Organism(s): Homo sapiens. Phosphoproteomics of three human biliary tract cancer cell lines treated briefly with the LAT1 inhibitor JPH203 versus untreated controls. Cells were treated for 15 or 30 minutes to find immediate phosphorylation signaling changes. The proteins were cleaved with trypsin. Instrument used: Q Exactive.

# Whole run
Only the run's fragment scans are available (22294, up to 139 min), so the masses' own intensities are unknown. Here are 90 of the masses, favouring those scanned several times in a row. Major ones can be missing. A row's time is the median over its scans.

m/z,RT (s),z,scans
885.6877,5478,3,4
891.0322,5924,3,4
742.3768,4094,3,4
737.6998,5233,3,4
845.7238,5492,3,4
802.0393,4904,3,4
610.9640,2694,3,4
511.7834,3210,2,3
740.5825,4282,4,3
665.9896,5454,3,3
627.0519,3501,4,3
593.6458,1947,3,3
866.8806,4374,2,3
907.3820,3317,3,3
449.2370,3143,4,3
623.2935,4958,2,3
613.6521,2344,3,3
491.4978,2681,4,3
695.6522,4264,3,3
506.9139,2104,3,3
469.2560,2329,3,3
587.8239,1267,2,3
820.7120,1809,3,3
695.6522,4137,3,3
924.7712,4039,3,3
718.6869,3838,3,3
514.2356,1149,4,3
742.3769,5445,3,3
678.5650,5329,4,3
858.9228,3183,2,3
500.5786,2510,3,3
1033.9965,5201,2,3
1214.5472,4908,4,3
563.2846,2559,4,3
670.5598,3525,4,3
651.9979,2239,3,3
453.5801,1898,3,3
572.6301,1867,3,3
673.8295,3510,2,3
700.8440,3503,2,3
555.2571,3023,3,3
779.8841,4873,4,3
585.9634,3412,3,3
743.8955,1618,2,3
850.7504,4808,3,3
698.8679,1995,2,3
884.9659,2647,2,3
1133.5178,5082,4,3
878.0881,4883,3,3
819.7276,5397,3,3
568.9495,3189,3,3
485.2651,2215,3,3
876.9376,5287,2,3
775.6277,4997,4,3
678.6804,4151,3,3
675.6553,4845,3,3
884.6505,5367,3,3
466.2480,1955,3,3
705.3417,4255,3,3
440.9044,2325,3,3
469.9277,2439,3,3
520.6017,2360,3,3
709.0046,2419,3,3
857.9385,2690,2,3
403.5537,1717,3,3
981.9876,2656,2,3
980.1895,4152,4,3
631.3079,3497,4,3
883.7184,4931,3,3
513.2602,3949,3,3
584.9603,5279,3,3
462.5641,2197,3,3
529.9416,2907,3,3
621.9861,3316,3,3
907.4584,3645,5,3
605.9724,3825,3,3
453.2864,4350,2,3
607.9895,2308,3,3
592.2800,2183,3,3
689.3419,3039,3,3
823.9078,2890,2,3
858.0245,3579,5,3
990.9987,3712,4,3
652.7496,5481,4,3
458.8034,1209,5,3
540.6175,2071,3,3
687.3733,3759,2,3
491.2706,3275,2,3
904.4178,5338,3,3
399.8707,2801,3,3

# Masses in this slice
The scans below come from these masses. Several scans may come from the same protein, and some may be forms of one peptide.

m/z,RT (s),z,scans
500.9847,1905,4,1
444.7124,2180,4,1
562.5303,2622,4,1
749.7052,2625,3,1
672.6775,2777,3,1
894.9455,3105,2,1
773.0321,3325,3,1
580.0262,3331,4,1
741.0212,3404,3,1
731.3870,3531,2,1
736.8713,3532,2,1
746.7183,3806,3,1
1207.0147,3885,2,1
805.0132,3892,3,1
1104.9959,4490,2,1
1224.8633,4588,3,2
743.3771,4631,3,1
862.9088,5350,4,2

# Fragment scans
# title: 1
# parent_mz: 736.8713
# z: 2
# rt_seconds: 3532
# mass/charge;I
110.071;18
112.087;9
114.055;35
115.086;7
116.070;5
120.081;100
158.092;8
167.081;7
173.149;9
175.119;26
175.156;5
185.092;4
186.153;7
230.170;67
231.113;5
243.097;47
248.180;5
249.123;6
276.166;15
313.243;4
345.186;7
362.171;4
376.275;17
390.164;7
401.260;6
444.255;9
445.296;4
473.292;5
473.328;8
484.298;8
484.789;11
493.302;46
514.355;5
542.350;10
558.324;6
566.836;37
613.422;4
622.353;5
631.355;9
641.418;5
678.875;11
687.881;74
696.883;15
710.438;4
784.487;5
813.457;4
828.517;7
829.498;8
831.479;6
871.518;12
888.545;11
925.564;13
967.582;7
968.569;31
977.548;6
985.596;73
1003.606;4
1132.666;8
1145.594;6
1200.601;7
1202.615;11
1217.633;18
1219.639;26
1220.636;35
Suggested sequence: [+42.0106]-AEFPSK[+229.1629]VS[+79.9663]TR (0.95)
From: Plasmolipin (PLLP, Q9Y342)
What each peak is: 112.09: Imm-R-NH3; 114.06: b1; 120.08: Imm-F; 158.09: y1-NH3; 167.08: int PS-H2O; 175.12: y1; 185.09: int PS; 230.17: intact tag; 243.10: b2; 276.17: y2; 345.19: y3-H3PO4; 362.17: a3; 390.16: b3; 401.26: y5-H3PO4++; 444.26: y4-H3PO4; 445.30: int SK[+229.1629]; 493.30: y7-H3PO4++; 542.35: int PSK[+229.1629]; 566.84: y8-H3PO4++; 631.36: y9-H3PO4++; 641.42: int PSK[+229.1629]V; 687.88: p-H3PO4++; 888.55: y6-H3PO4; 985.60: y7-H3PO4; 1132.67: y8-H3PO4

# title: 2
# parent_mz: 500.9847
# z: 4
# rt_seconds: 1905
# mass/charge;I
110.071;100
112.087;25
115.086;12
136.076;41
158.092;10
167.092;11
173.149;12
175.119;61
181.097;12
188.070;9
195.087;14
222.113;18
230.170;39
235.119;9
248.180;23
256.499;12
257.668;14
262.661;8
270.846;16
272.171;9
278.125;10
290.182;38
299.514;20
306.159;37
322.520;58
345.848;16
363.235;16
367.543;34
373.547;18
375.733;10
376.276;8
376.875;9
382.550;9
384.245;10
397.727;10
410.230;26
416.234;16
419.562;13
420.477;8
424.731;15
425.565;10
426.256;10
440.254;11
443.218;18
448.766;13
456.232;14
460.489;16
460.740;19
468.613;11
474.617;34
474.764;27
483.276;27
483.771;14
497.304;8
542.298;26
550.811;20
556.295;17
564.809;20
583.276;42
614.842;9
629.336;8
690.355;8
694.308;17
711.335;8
Suggested sequence: [+229.1629]-QRPRES[+79.9663]YQM[+15.9949]GHMR (0.95)
From: Disintegrin and metalloproteinase domain-containing protein 10 (ADAM10, O14672)
What each peak is: 110.07: Imm-H; 112.09: Imm-R-NH3; 136.08: Imm-Y; 158.09: y1-NH3; 175.12: y1; 222.11: y3++; 230.17: intact tag; 256.50: b4+++; 257.67: b2++; 299.51: b5+++; 306.16: y2; 375.73: b4-NH3++; 384.25: b4++; 440.25: b5-NH3++; 443.22: y3; 448.77: b5++; 483.28: b6-H3PO4++; 497.30: b2-NH3; 564.81: b7-H3PO4++; 583.28: y5-CH4SO; 711.34: y6-CH4SO

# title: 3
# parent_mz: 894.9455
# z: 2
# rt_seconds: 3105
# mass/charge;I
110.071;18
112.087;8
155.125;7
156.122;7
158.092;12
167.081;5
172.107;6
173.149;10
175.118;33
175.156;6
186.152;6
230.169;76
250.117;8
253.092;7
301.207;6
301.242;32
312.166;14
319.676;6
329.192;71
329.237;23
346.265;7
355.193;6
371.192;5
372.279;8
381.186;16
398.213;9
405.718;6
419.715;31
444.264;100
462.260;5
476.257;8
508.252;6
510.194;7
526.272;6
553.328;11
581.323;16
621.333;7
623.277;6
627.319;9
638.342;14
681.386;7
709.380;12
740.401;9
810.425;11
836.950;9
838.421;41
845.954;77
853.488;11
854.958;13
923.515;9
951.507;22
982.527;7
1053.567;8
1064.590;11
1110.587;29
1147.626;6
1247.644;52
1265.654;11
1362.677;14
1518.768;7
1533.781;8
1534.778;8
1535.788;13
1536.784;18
Suggested sequence: [+229.1629]-VDHGAEIITQS[+79.9663]PGR (0.98)
From: Microtubule-associated protein 2 (MAP2, P11137)
What each peak is: 110.07: Imm-H; 112.09: Imm-R-NH3; 158.09: y1-NH3; 175.12: y1; 230.17: intact tag; 253.09: int DH; 301.24: a1; 312.17: y3-NH3; 329.19: y3; 329.24: b1; 371.19: int GAEI; 398.21: y4-H3PO4; 444.26: b2; 476.26: b7++; 510.19: int ITQS[+79.9663]; 526.27: y5-H3PO4; 553.33: a3; 581.32: b3; 627.32: y6-H3PO4; 638.34: b4; 681.39: a5; 709.38: b5; 740.40: y7-H3PO4; 810.43: a6; 838.42: b6; 845.95: p-H3PO4++; 853.49: y8-H3PO4; 923.52: a7; 951.51: b7; 982.53: y9-H3PO4; 1053.57: y10-H3PO4; 1064.59: b8; 1110.59: y11-H3PO4; 1147.63: b9-H2O; 1247.64: y12-H3PO4; 1362.68: y13-H3PO4

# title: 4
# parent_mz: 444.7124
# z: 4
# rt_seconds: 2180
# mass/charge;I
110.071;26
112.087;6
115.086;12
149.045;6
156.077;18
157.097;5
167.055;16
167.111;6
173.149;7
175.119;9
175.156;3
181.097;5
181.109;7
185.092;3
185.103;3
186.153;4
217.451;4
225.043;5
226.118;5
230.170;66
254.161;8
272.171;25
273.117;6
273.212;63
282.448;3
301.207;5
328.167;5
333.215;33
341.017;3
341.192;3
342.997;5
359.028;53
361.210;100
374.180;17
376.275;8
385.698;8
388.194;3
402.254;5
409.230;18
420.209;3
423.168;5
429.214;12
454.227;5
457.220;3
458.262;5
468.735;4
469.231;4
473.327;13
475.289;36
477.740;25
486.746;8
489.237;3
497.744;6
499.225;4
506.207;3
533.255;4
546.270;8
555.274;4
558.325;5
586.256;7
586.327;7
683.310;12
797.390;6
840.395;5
Suggested sequence: [+229.1629]-MPQPSSGRES[+79.9663]PRH via the M+1 peak (0.80)
From: Isoform 2 of NADH dehydrogenase [ubiquinone] flavoprotein 3, mitochondrial (NDUFV3, P56181-2) (or a close relative), if the peptide is right
What each peak is: 110.07: Imm-H; 112.09: Imm-R-NH3; 156.08: y1; 230.17: intact tag; 333.22: a1; 361.21: b1; 388.19: int SSGR; 409.23: y3; 454.23: y8-H3PO4++; 458.26: b2; 497.74: y9-H3PO4++; 546.27: y10-H3PO4++; 558.33: a3; 586.26: y10-H2O++; 586.33: b3

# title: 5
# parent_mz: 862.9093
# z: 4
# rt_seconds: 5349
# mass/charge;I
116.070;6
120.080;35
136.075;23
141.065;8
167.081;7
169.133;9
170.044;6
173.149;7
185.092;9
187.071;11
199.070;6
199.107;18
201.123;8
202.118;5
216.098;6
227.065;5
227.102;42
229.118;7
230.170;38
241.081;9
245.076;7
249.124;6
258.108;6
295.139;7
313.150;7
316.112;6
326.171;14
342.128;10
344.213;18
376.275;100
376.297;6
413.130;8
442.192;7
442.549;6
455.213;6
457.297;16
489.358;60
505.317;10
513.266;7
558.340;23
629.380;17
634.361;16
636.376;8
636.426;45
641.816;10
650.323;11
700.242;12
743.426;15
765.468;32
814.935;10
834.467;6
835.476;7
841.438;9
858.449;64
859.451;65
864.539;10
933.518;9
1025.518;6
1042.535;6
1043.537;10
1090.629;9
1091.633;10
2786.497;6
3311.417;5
Suggested sequence: [+229.1629]-NLTANDPSQEYVAS[+79.9663]EGEEDPEVEFLK[+229.1629] (0.55) or [+229.1629]-NLTANDPSQEY[+79.9663]VASEGEEDPEVEFLK[+229.1629] (0.45)
The site of the modification is ambiguous.
From: Corepressor interacting with RBPJ 1 (CIR1, Q86X95)
What each peak is for the leading candidate: 120.08: Imm-F; 136.08: Imm-Y; 167.08: int PS-H2O; 185.09: int PS; 187.07: int EG; 199.11: int PE-CO; 201.12: int EV-CO; 216.10: int SQ; 227.07: int ED-H2O; 227.10: int PE; 229.12: int EV; 230.17: intact tag; 245.08: int ED; 258.11: int QE; 295.14: int PSQ-H2O; 313.15: int PSQ; 316.11: int EGE; 326.17: int PEV; 342.13: int EDP; 344.21: b1; 376.28: y1; 442.19: int PSQE; 455.21: int PEVE; 457.30: b2; 489.36: y2; 558.34: b3; 629.38: b4; 636.43: y3; 743.43: b5; 765.47: y4; 858.45: b6; 859.45: b6 isotope; 864.54: y5; 1042.54: b8; 1090.63: y7; 1091.63: y7 isotope

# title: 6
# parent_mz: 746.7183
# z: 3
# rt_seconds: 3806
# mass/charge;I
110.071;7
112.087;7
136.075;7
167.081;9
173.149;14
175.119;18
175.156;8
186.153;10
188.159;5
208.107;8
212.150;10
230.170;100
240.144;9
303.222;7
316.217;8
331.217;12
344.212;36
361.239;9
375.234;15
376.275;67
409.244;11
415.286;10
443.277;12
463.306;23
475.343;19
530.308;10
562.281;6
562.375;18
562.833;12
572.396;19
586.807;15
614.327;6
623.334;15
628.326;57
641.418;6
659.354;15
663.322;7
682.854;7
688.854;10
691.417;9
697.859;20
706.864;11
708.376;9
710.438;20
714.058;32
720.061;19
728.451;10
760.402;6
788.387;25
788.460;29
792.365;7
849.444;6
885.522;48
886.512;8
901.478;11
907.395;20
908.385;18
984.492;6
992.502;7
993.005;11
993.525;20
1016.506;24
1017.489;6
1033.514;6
Suggested sequence: [+229.1629]-NVSEELDRT[+79.9663]PPEVSK[+229.1629] (0.99)
From: Splicing factor 3B subunit 3 (SF3B3, Q15393)
What each peak is: 112.09: Imm-R-NH3; 230.17: intact tag; 316.22: a1; 344.21: b1; 376.28: y1; 415.29: a2; 443.28: b2; 463.31: y2; 530.31: b3; 562.38: y3; 562.83: y8-H3PO4++; 586.81: b8++; 628.33: b9-H3PO4++; 659.35: b4; 691.42: y4; 714.06: p-H3PO4+++; 849.44: y13-H3PO4++; 885.52: y6; 901.48: b6; 1016.51: b7

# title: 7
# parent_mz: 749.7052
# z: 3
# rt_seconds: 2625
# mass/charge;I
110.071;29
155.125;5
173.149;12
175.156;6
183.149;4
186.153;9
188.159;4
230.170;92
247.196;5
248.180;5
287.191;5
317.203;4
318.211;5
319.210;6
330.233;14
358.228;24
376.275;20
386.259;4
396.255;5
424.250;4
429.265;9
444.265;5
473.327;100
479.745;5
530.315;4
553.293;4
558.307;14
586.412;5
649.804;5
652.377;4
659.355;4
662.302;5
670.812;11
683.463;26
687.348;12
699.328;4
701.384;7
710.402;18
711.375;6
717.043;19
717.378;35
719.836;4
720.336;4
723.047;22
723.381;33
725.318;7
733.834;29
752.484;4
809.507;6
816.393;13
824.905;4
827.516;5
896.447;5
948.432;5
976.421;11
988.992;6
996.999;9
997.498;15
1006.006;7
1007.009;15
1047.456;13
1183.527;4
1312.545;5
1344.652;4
Suggested sequence: [+229.1629]-QAEEEC[+57.0215]AHRGS[+79.9663]PLPK[+229.1629] (0.99)
From: Deoxynucleotidyltransferase terminal-interacting protein 1 (DNTTIP1, Q9H147)
What each peak is: 110.07: Imm-H; 230.17: intact tag; 330.23: a1; 358.23: b1; 376.28: y1; 429.27: b2; 473.33: y2; 530.32: a3; 558.31: b3; 586.41: y3; 659.36: a4; 662.30: b9-NH3++; 670.81: b9++; 683.46: y4; 687.35: b4; 699.33: b10++; 717.04: p-H3PO4+++; 717.38: p-H3PO4+++ isotope; 733.83: b11-H3PO4++; 752.48: y5-H3PO4; 809.51: y6-H3PO4; 816.39: b5; 896.45: y14-H3PO4++; 948.43: a6; 976.42: b6; 1047.46: b7

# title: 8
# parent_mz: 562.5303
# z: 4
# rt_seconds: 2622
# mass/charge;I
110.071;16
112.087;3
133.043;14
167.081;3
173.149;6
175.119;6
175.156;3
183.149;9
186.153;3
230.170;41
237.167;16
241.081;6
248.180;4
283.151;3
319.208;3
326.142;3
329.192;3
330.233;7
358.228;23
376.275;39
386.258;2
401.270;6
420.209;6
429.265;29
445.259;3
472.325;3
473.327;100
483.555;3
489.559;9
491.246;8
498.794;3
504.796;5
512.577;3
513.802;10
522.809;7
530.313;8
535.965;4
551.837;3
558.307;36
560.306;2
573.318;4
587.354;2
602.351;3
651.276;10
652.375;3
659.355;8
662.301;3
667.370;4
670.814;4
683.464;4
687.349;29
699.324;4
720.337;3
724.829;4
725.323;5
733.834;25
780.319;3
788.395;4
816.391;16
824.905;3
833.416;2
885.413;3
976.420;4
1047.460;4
Same neutral mass as scan 7, in a different charge state and at about the same time. Recurring here: scan 7's b5, b6, b7, b9++, b10++, y1, y2 and y4.
Suggested sequence: [+229.1629]-QAEEEC[+57.0215]AHRGS[+79.9663]PLPK[+229.1629] (0.99)
From: Deoxynucleotidyltransferase terminal-interacting protein 1 (DNTTIP1, Q9H147)
What each peak is: 110.07: Imm-H; 112.09: Imm-R-NH3; 133.04: Imm-C(cam); 230.17: intact tag; 237.17: y2++; 330.23: a1; 358.23: b1; 376.28: y1; 401.27: a2; 429.27: b2; 473.33: y2; 530.31: a3; 551.84: y8-H3PO4++; 558.31: b3; 587.35: y9-H3PO4++; 659.36: a4; 662.30: b9-NH3++; 667.37: y10-H3PO4++; 670.81: b9++; 683.46: y4; 687.35: b4; 699.32: b10++; 733.83: b11-H3PO4++; 788.40: a5; 816.39: b5; 976.42: b6; 1047.46: b7

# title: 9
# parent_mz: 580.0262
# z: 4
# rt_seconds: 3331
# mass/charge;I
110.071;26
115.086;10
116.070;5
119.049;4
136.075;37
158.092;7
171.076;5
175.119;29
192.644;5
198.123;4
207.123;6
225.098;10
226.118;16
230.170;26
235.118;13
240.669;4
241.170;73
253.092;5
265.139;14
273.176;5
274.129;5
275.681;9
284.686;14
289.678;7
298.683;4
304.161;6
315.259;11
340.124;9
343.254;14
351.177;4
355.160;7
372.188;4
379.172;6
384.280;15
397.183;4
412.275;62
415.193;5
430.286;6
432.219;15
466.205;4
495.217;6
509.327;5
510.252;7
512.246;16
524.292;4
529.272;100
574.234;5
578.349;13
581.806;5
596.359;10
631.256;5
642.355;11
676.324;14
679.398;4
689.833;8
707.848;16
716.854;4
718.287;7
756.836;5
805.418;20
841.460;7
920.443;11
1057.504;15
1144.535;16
Suggested sequence: [+229.1629]-LS[+79.9663]PSTSGPHSHDYLPQER (0.98)
From: Helicase MOV-10 (MOV10, Q9HCE1)
What each peak is: 110.07: Imm-H; 136.08: Imm-Y; 158.09: y1-NH3; 175.12: y1; 198.12: int PQ-CO; 207.12: int PH-CO; 225.10: int HS; 226.12: int PQ; 230.17: intact tag; 235.12: int PH; 253.09: int HD; 265.14: y4++; 304.16: y2; 315.26: a1; 340.12: int SHD; 343.25: b1; 355.16: int PQE; 379.17: int SGPH; 412.28: b2-H3PO4; 415.19: y3-NH3; 432.22: y3; 509.33: b3-H3PO4; 510.25: b2; 512.25: y4-NH3; 529.27: y4; 574.23: int PHSHD; 581.81: b10-H3PO4++; 596.36: b4-H3PO4; 642.36: y5; 676.32: b4-H2O; 689.83: y11++; 707.85: b12-H3PO4++; 756.84: b12++; 805.42: y6; 841.46: b7-H3PO4; 920.44: y7; 1057.50: y8; 1144.54: y9

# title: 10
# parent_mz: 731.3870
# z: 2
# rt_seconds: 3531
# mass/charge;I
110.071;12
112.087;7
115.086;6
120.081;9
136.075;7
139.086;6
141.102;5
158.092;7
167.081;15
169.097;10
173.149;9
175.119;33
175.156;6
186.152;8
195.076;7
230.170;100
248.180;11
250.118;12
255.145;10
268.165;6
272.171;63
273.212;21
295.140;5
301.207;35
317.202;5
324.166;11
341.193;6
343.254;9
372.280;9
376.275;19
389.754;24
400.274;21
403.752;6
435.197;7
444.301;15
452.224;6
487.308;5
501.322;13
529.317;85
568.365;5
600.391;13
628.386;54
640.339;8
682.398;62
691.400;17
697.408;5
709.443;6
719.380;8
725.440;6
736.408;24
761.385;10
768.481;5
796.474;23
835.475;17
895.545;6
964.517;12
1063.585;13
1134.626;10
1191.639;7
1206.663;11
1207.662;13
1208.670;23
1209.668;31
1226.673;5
Suggested sequence: [+229.1629]-AVEVPAVQS[+79.9663]PR (0.99)
From: Sororin (CDCA5, Q96FF9)
What each peak is: 112.09: Imm-R-NH3; 141.10: int PA-CO; 158.09: y1-NH3; 169.10: int PA; 175.12: y1; 230.17: intact tag; 255.15: y2-NH3; 268.17: int VPA; 272.17: y2; 273.21: a1; 301.21: b1; 341.19: y3-H3PO4; 372.28: a2; 400.27: b2; 501.32: a3; 529.32: b3; 600.39: a4; 628.39: b4; 682.40: p-H3PO4++; 725.44: b5; 736.41: y7-H3PO4; 768.48: a6; 796.47: b6; 835.48: y8-H3PO4; 895.55: b7; 964.52: y9-H3PO4; 1063.59: y10-H3PO4

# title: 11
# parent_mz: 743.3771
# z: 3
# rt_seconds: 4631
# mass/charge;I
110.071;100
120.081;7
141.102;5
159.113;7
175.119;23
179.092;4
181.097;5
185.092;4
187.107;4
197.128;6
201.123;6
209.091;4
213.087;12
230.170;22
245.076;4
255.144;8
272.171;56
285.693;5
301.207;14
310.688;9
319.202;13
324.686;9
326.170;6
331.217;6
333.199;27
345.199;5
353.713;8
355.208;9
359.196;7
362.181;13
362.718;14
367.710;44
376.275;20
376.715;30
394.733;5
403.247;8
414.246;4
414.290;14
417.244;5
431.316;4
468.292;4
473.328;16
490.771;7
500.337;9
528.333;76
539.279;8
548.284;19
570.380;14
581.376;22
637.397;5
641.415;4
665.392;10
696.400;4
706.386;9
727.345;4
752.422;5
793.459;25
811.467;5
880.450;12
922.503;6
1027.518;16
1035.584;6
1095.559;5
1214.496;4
Suggested sequence: [+229.1629]-ALNHSVEDIEPDLLT[+79.9663]PR (0.99)
From: Zinc finger CCCH domain-containing protein 7A (ZC3H7A, Q8IWR0)
What each peak is: 110.07: Imm-H; 159.11: int SV-CO; 175.12: y1; 185.09: int PD-CO; 187.11: int SV; 213.09: int PD; 230.17: intact tag; 245.08: int ED; 255.14: y2-NH3; 272.17: y2; 301.21: b1; 324.69: b4-NH3++; 326.17: int PDL; 333.20: b4++; 355.21: y3-H3PO4; 367.71: b5-H2O++; 376.72: b5++; 414.29: b2; 417.24: b6-H2O++; 468.29: y4-H3PO4; 490.77: b7++; 500.34: a3; 528.33: b3; 539.28: b8-H2O++; 548.28: b8++; 581.38: y5-H3PO4; 637.40: a4; 665.39: b4; 696.40: y6-H3PO4; 752.42: b5; 793.46: y7-H3PO4; 922.50: y8-H3PO4; 1035.58: y9-H3PO4; 1095.56: b8

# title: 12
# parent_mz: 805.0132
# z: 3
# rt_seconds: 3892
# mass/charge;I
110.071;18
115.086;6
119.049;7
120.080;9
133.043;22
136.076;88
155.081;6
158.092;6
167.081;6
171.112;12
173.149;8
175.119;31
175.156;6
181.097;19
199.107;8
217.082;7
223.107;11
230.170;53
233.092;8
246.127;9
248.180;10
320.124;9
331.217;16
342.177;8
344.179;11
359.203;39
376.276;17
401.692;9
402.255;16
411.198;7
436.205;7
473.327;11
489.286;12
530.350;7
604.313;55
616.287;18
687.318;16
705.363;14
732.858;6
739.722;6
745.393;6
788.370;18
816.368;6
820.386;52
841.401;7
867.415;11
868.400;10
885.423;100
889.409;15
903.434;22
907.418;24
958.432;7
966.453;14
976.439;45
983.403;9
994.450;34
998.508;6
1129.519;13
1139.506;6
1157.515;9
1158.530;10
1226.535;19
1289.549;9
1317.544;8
Suggested sequence: [+229.1629]-TASDTDSSYC[+57.0215]IPTAGMS[+79.9663]PSR (0.99)
From: GRB2-associated-binding protein 1 (GAB1, Q13480)
What each peak is: 133.04: Imm-C(cam); 136.08: Imm-Y; 158.09: y1-NH3; 171.11: int PT-CO; 175.12: y1; 181.10: int PT-H2O; 199.11: int PT; 217.08: int DT; 230.17: intact tag; 331.22: b1; 342.18: y3-NH3; 359.20: y3; 402.26: b2; 489.29: b3; 604.31: b4; 616.29: y6-H3PO4; 687.32: y7-H3PO4; 705.36: b5; 788.37: y8-H3PO4; 820.39: b6; 885.42: y9-H3PO4; 889.41: b7-H2O; 907.42: b7; 966.45: a8; 976.44: b8-H2O; 983.40: y9; 994.45: b8; 998.51: y10-H3PO4; 1129.52: a9; 1139.51: b9-H2O; 1157.52: b9; 1158.53: y11-H3PO4; 1289.55: a10; 1317.54: b10

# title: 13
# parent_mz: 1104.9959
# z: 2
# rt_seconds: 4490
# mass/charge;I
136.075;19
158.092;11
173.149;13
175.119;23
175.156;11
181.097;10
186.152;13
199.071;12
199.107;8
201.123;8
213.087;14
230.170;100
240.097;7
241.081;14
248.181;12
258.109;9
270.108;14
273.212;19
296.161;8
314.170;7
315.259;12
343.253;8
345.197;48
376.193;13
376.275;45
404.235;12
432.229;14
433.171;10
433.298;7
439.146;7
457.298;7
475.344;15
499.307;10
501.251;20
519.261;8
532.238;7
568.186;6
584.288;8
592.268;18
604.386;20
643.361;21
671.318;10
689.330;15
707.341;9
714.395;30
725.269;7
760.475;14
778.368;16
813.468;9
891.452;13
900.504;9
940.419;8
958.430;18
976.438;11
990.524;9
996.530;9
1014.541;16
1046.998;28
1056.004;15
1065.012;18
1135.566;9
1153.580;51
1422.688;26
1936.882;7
Suggested sequence: [+229.1629]-DSSTS[+79.9663]PGDYVLSVSENSR (0.70) or [+229.1629]-DSST[+79.9663]SPGDYVLSVSENSR (0.25)
The site of the modification is ambiguous.
From: Adapter molecule crk (CRK, P46108)
What each peak is for the leading candidate: 136.08: Imm-Y; 158.09: y1-NH3; 175.12: y1; 230.17: intact tag; 270.11: int PGD; 345.20: b1; 376.19: y3; 404.24: a2; 432.23: b2; 433.17: int PGDY; 501.25: b3-H2O; 519.26: b3; 532.24: int PGDYV; 592.27: y5; 689.33: b5-H3PO4; 778.37: y7; 891.45: y8; 958.43: b8-H3PO4; 990.52: y9; 1056.00: p-H3PO4++; 1135.57: y10-H2O; 1153.58: y10; 1422.69: y13; 1936.88: b17-H3PO4

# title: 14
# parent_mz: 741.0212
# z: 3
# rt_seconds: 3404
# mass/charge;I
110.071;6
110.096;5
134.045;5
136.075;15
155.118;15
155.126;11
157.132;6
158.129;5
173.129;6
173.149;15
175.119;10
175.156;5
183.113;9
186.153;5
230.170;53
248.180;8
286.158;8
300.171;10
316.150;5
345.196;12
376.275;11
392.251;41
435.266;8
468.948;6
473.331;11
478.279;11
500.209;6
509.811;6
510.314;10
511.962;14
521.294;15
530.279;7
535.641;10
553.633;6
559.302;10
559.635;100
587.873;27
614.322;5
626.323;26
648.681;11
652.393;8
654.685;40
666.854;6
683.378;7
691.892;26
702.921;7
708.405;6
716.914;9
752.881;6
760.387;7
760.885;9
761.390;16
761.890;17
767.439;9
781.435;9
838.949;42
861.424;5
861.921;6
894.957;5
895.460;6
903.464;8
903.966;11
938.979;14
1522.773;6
Suggested sequence: [+229.1629]-DK[+229.1629]K[+229.1629]DEEEDMS[+79.9663]LD (0.99)
From: Proteasomal ubiquitin receptor ADRM1 (ADRM1, Q16186)
What each peak is: 134.05: y1; 230.17: intact tag; 316.15: y3-H3PO4; 345.20: b1; 587.87: b4++; 652.39: b5++; 708.41: b6-NH3++; 716.91: b6++; 781.44: b7++; 838.95: b8++; 895.46: b9-H2O++; 938.98: b10-H3PO4++

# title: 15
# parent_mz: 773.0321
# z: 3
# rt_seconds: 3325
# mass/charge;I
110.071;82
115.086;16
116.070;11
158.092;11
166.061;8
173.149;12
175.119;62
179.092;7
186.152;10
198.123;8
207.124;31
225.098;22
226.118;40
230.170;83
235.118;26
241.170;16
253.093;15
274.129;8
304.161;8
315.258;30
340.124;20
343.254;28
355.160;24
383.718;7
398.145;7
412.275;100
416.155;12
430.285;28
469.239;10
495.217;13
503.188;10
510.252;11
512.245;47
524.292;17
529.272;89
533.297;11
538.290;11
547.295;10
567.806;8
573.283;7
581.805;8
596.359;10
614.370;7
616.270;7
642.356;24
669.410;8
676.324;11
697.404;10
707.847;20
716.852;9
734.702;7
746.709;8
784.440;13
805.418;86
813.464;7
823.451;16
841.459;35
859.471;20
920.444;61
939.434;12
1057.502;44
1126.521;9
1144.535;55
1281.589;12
Same neutral mass as scan 9, in a different charge state and at about the same time. Shared peaks include that scan's y1, y2, y4, y5, y6, y7, y8 and y9.
Suggested sequence: [+229.1629]-LS[+79.9663]PSTSGPHSHDYLPQER (0.65) or [+229.1629]-LSPSTS[+79.9663]GPHSHDYLPQER (0.15) or [+229.1629]-LSPST[+79.9663]SGPHSHDYLPQER (0.15)
The site of the modification is ambiguous.
From: Helicase MOV-10 (MOV10, Q9HCE1)
What each peak is for the leading candidate: 110.07: Imm-H; 158.09: y1-NH3; 175.12: y1; 198.12: int PQ-CO; 207.12: int PH-CO; 225.10: int HS; 226.12: int PQ; 230.17: intact tag; 235.12: int PH; 253.09: int HD; 304.16: y2; 315.26: a1; 340.12: int SHD; 343.25: b1; 355.16: int PQE; 412.28: b2-H3PO4; 416.16: int HDY; 503.19: int SHDY; 510.25: b2; 512.25: y4-NH3; 529.27: y4; 538.29: b9-H3PO4++; 581.81: b10-H3PO4++; 596.36: b4-H3PO4; 642.36: y5; 676.32: b4-H2O; 697.40: b5-H3PO4; 707.85: b12-H3PO4++; 784.44: b6-H3PO4; 805.42: y6; 841.46: b7-H3PO4; 920.44: y7; 939.43: b7; 1057.50: y8; 1126.52: y9-H2O; 1144.54: y9; 1281.59: y10

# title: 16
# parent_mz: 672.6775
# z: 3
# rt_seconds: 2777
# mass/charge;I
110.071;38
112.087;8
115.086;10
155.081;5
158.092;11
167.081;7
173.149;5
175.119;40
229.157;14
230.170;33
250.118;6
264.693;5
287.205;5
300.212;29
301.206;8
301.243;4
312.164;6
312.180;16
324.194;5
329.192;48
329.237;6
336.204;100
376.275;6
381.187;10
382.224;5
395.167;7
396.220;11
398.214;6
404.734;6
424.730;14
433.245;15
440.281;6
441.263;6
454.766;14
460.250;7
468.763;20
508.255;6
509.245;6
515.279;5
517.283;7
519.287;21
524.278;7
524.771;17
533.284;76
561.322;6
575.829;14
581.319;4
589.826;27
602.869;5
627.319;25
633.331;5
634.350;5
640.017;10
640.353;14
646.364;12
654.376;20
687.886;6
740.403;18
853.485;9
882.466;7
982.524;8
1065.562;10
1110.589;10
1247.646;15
Relative to scan 3, this peptide measures about 227.13 Da heavier. Shared peaks include that scan's y1 and y3. Shifted by that mass, divided by the ion's charge: scan 3's b6 to 1065.56 (b8 here), b7++ to 589.83 (b9++ here).
Suggested sequence: [+229.1629]-ARVDHGAEIITQS[+79.9663]PGR (0.90) or [+229.1629]-ARVDHGAEIIT[+79.9663]QSPGR (0.10)
The site of the modification is ambiguous.
From: Microtubule-associated protein 2 (MAP2, P11137)
What each peak is for the leading candidate: 110.07: Imm-H; 112.09: Imm-R-NH3; 155.08: int PG; 158.09: y1-NH3; 175.12: y1; 229.16: b2++; 230.17: intact tag; 301.21: b1; 312.16: y3-NH3; 329.19: y3; 336.20: b4++; 395.17: int HGAE; 396.22: b5-NH3++; 398.21: y4-H3PO4; 404.73: b5++; 424.73: b6-NH3++; 433.25: b6++; 440.28: b2-NH3; 460.25: b7-NH3++; 468.76: b7++; 524.28: b8-H2O++; 524.77: b8-NH3++; 533.28: b8++; 581.32: b9-NH3++; 589.83: b9++; 627.32: y6-H3PO4; 640.02: p-H3PO4+++; 640.35: p-H3PO4+++ isotope; 646.36: b10++; 654.38: b4-NH3; 687.89: b11-H2O++; 740.40: y7-H3PO4; 853.49: y8-H3PO4; 982.52: y9-H3PO4; 1065.56: b8; 1110.59: y11-H3PO4; 1247.65: y12-H3PO4

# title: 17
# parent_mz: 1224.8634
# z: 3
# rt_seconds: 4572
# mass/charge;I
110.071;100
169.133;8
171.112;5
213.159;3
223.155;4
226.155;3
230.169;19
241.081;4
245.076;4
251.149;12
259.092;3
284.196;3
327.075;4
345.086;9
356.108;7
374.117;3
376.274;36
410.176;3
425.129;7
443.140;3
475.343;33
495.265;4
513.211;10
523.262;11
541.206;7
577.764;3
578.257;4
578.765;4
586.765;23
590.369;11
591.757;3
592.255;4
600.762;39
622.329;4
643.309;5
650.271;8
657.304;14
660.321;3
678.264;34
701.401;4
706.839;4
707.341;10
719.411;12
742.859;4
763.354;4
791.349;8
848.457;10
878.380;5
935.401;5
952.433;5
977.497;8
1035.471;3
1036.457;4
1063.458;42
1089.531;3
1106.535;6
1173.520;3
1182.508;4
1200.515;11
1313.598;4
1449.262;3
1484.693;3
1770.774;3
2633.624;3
Suggested sequence: no reliable match

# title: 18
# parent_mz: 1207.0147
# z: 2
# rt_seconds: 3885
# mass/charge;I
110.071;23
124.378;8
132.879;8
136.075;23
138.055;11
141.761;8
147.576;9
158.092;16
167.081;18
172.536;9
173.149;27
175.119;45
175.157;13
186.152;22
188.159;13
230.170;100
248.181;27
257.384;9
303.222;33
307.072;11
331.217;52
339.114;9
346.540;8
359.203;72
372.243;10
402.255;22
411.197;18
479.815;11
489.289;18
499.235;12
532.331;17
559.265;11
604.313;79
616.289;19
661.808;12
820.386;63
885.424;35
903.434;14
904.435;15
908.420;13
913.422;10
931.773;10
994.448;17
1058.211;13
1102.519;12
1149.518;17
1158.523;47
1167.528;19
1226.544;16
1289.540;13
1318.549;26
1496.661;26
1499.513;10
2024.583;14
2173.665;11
The same neutral mass as scan 12, at another charge and at about the same time. The peaks in common include scan 12's b1, b2, b3, b4, b6, b8, y1 and y3.
Suggested sequence: [+229.1629]-TASDTDSSYC[+57.0215]IPTAGMS[+79.9663]PSR (0.98)
From: GRB2-associated-binding protein 1 (GAB1, Q13480)
What each peak is: 136.08: Imm-Y; 158.09: y1-NH3; 175.12: y1; 230.17: intact tag; 303.22: a1; 331.22: b1; 359.20: y3; 402.26: b2; 489.29: b3; 559.27: y5-H3PO4; 604.31: b4; 616.29: y6-H3PO4; 820.39: b6; 885.42: y9-H3PO4; 994.45: b8

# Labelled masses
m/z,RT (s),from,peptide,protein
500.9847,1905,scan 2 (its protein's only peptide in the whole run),[+229.1629]-QRPRES[+79.9663]YQM[+15.9949]GHMR,ADAM10 (rests on one peptide)
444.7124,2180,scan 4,[+229.1629]-MPQPSSGRES[+79.9663]PRH via the M+1 peak (uncertain),"NDUFV3 (or a close relative), if the peptide is right"
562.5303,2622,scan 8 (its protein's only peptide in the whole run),[+229.1629]-QAEEEC[+57.0215]AHRGS[+79.9663]PLPK[+229.1629],DNTTIP1 (rests on one peptide)
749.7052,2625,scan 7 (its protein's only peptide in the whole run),[+229.1629]-QAEEEC[+57.0215]AHRGS[+79.9663]PLPK[+229.1629],DNTTIP1 (rests on one peptide)
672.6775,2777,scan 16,[+229.1629]-ARVDHGAEIITQS[+79.9663]PGR (site uncertain),MAP2
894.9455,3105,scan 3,[+229.1629]-VDHGAEIITQS[+79.9663]PGR,MAP2
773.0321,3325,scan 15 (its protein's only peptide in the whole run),[+229.1629]-LS[+79.9663]PSTSGPHSHDYLPQER (site uncertain),MOV10 (rests on one peptide)
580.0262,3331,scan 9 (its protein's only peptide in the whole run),[+229.1629]-LS[+79.9663]PSTSGPHSHDYLPQER,MOV10 (rests on one peptide)
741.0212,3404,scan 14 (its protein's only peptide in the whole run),[+229.1629]-DK[+229.1629]K[+229.1629]DEEEDMS[+79.9663]LD,ADRM1 (rests on one peptide)
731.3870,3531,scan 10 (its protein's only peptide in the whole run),[+229.1629]-AVEVPAVQS[+79.9663]PR,CDCA5 (rests on one peptide)
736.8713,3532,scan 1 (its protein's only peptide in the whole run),[+42.0106]-AEFPSK[+229.1629]VS[+79.9663]TR,PLLP (rests on one peptide)
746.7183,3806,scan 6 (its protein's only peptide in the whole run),[+229.1629]-NVSEELDRT[+79.9663]PPEVSK[+229.1629],SF3B3 (rests on one peptide)
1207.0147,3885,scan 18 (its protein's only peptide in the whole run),[+229.1629]-TASDTDSSYC[+57.0215]IPTAGMS[+79.9663]PSR,GAB1 (rests on one peptide)
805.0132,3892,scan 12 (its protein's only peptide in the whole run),[+229.1629]-TASDTDSSYC[+57.0215]IPTAGMS[+79.9663]PSR,GAB1 (rests on one peptide)
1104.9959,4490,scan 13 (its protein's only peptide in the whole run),[+229.1629]-DSSTS[+79.9663]PGDYVLSVSENSR (site uncertain),CRK (rests on one peptide)
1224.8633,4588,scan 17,unassigned,-
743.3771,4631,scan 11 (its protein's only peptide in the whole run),[+229.1629]-ALNHSVEDIEPDLLT[+79.9663]PR,ZC3H7A (rests on one peptide)
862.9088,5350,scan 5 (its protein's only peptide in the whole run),[+229.1629]-NLTANDPSQEYVAS[+79.9663]EGEEDPEVEFLK[+229.1629] (site uncertain),CIR1 (rests on one peptide)

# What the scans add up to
- Scans 3 and 16: 2 peptides of Microtubule-associated protein 2 (MAP2, P11137). These scans cover residues 1770-1785 of its 1827 residues.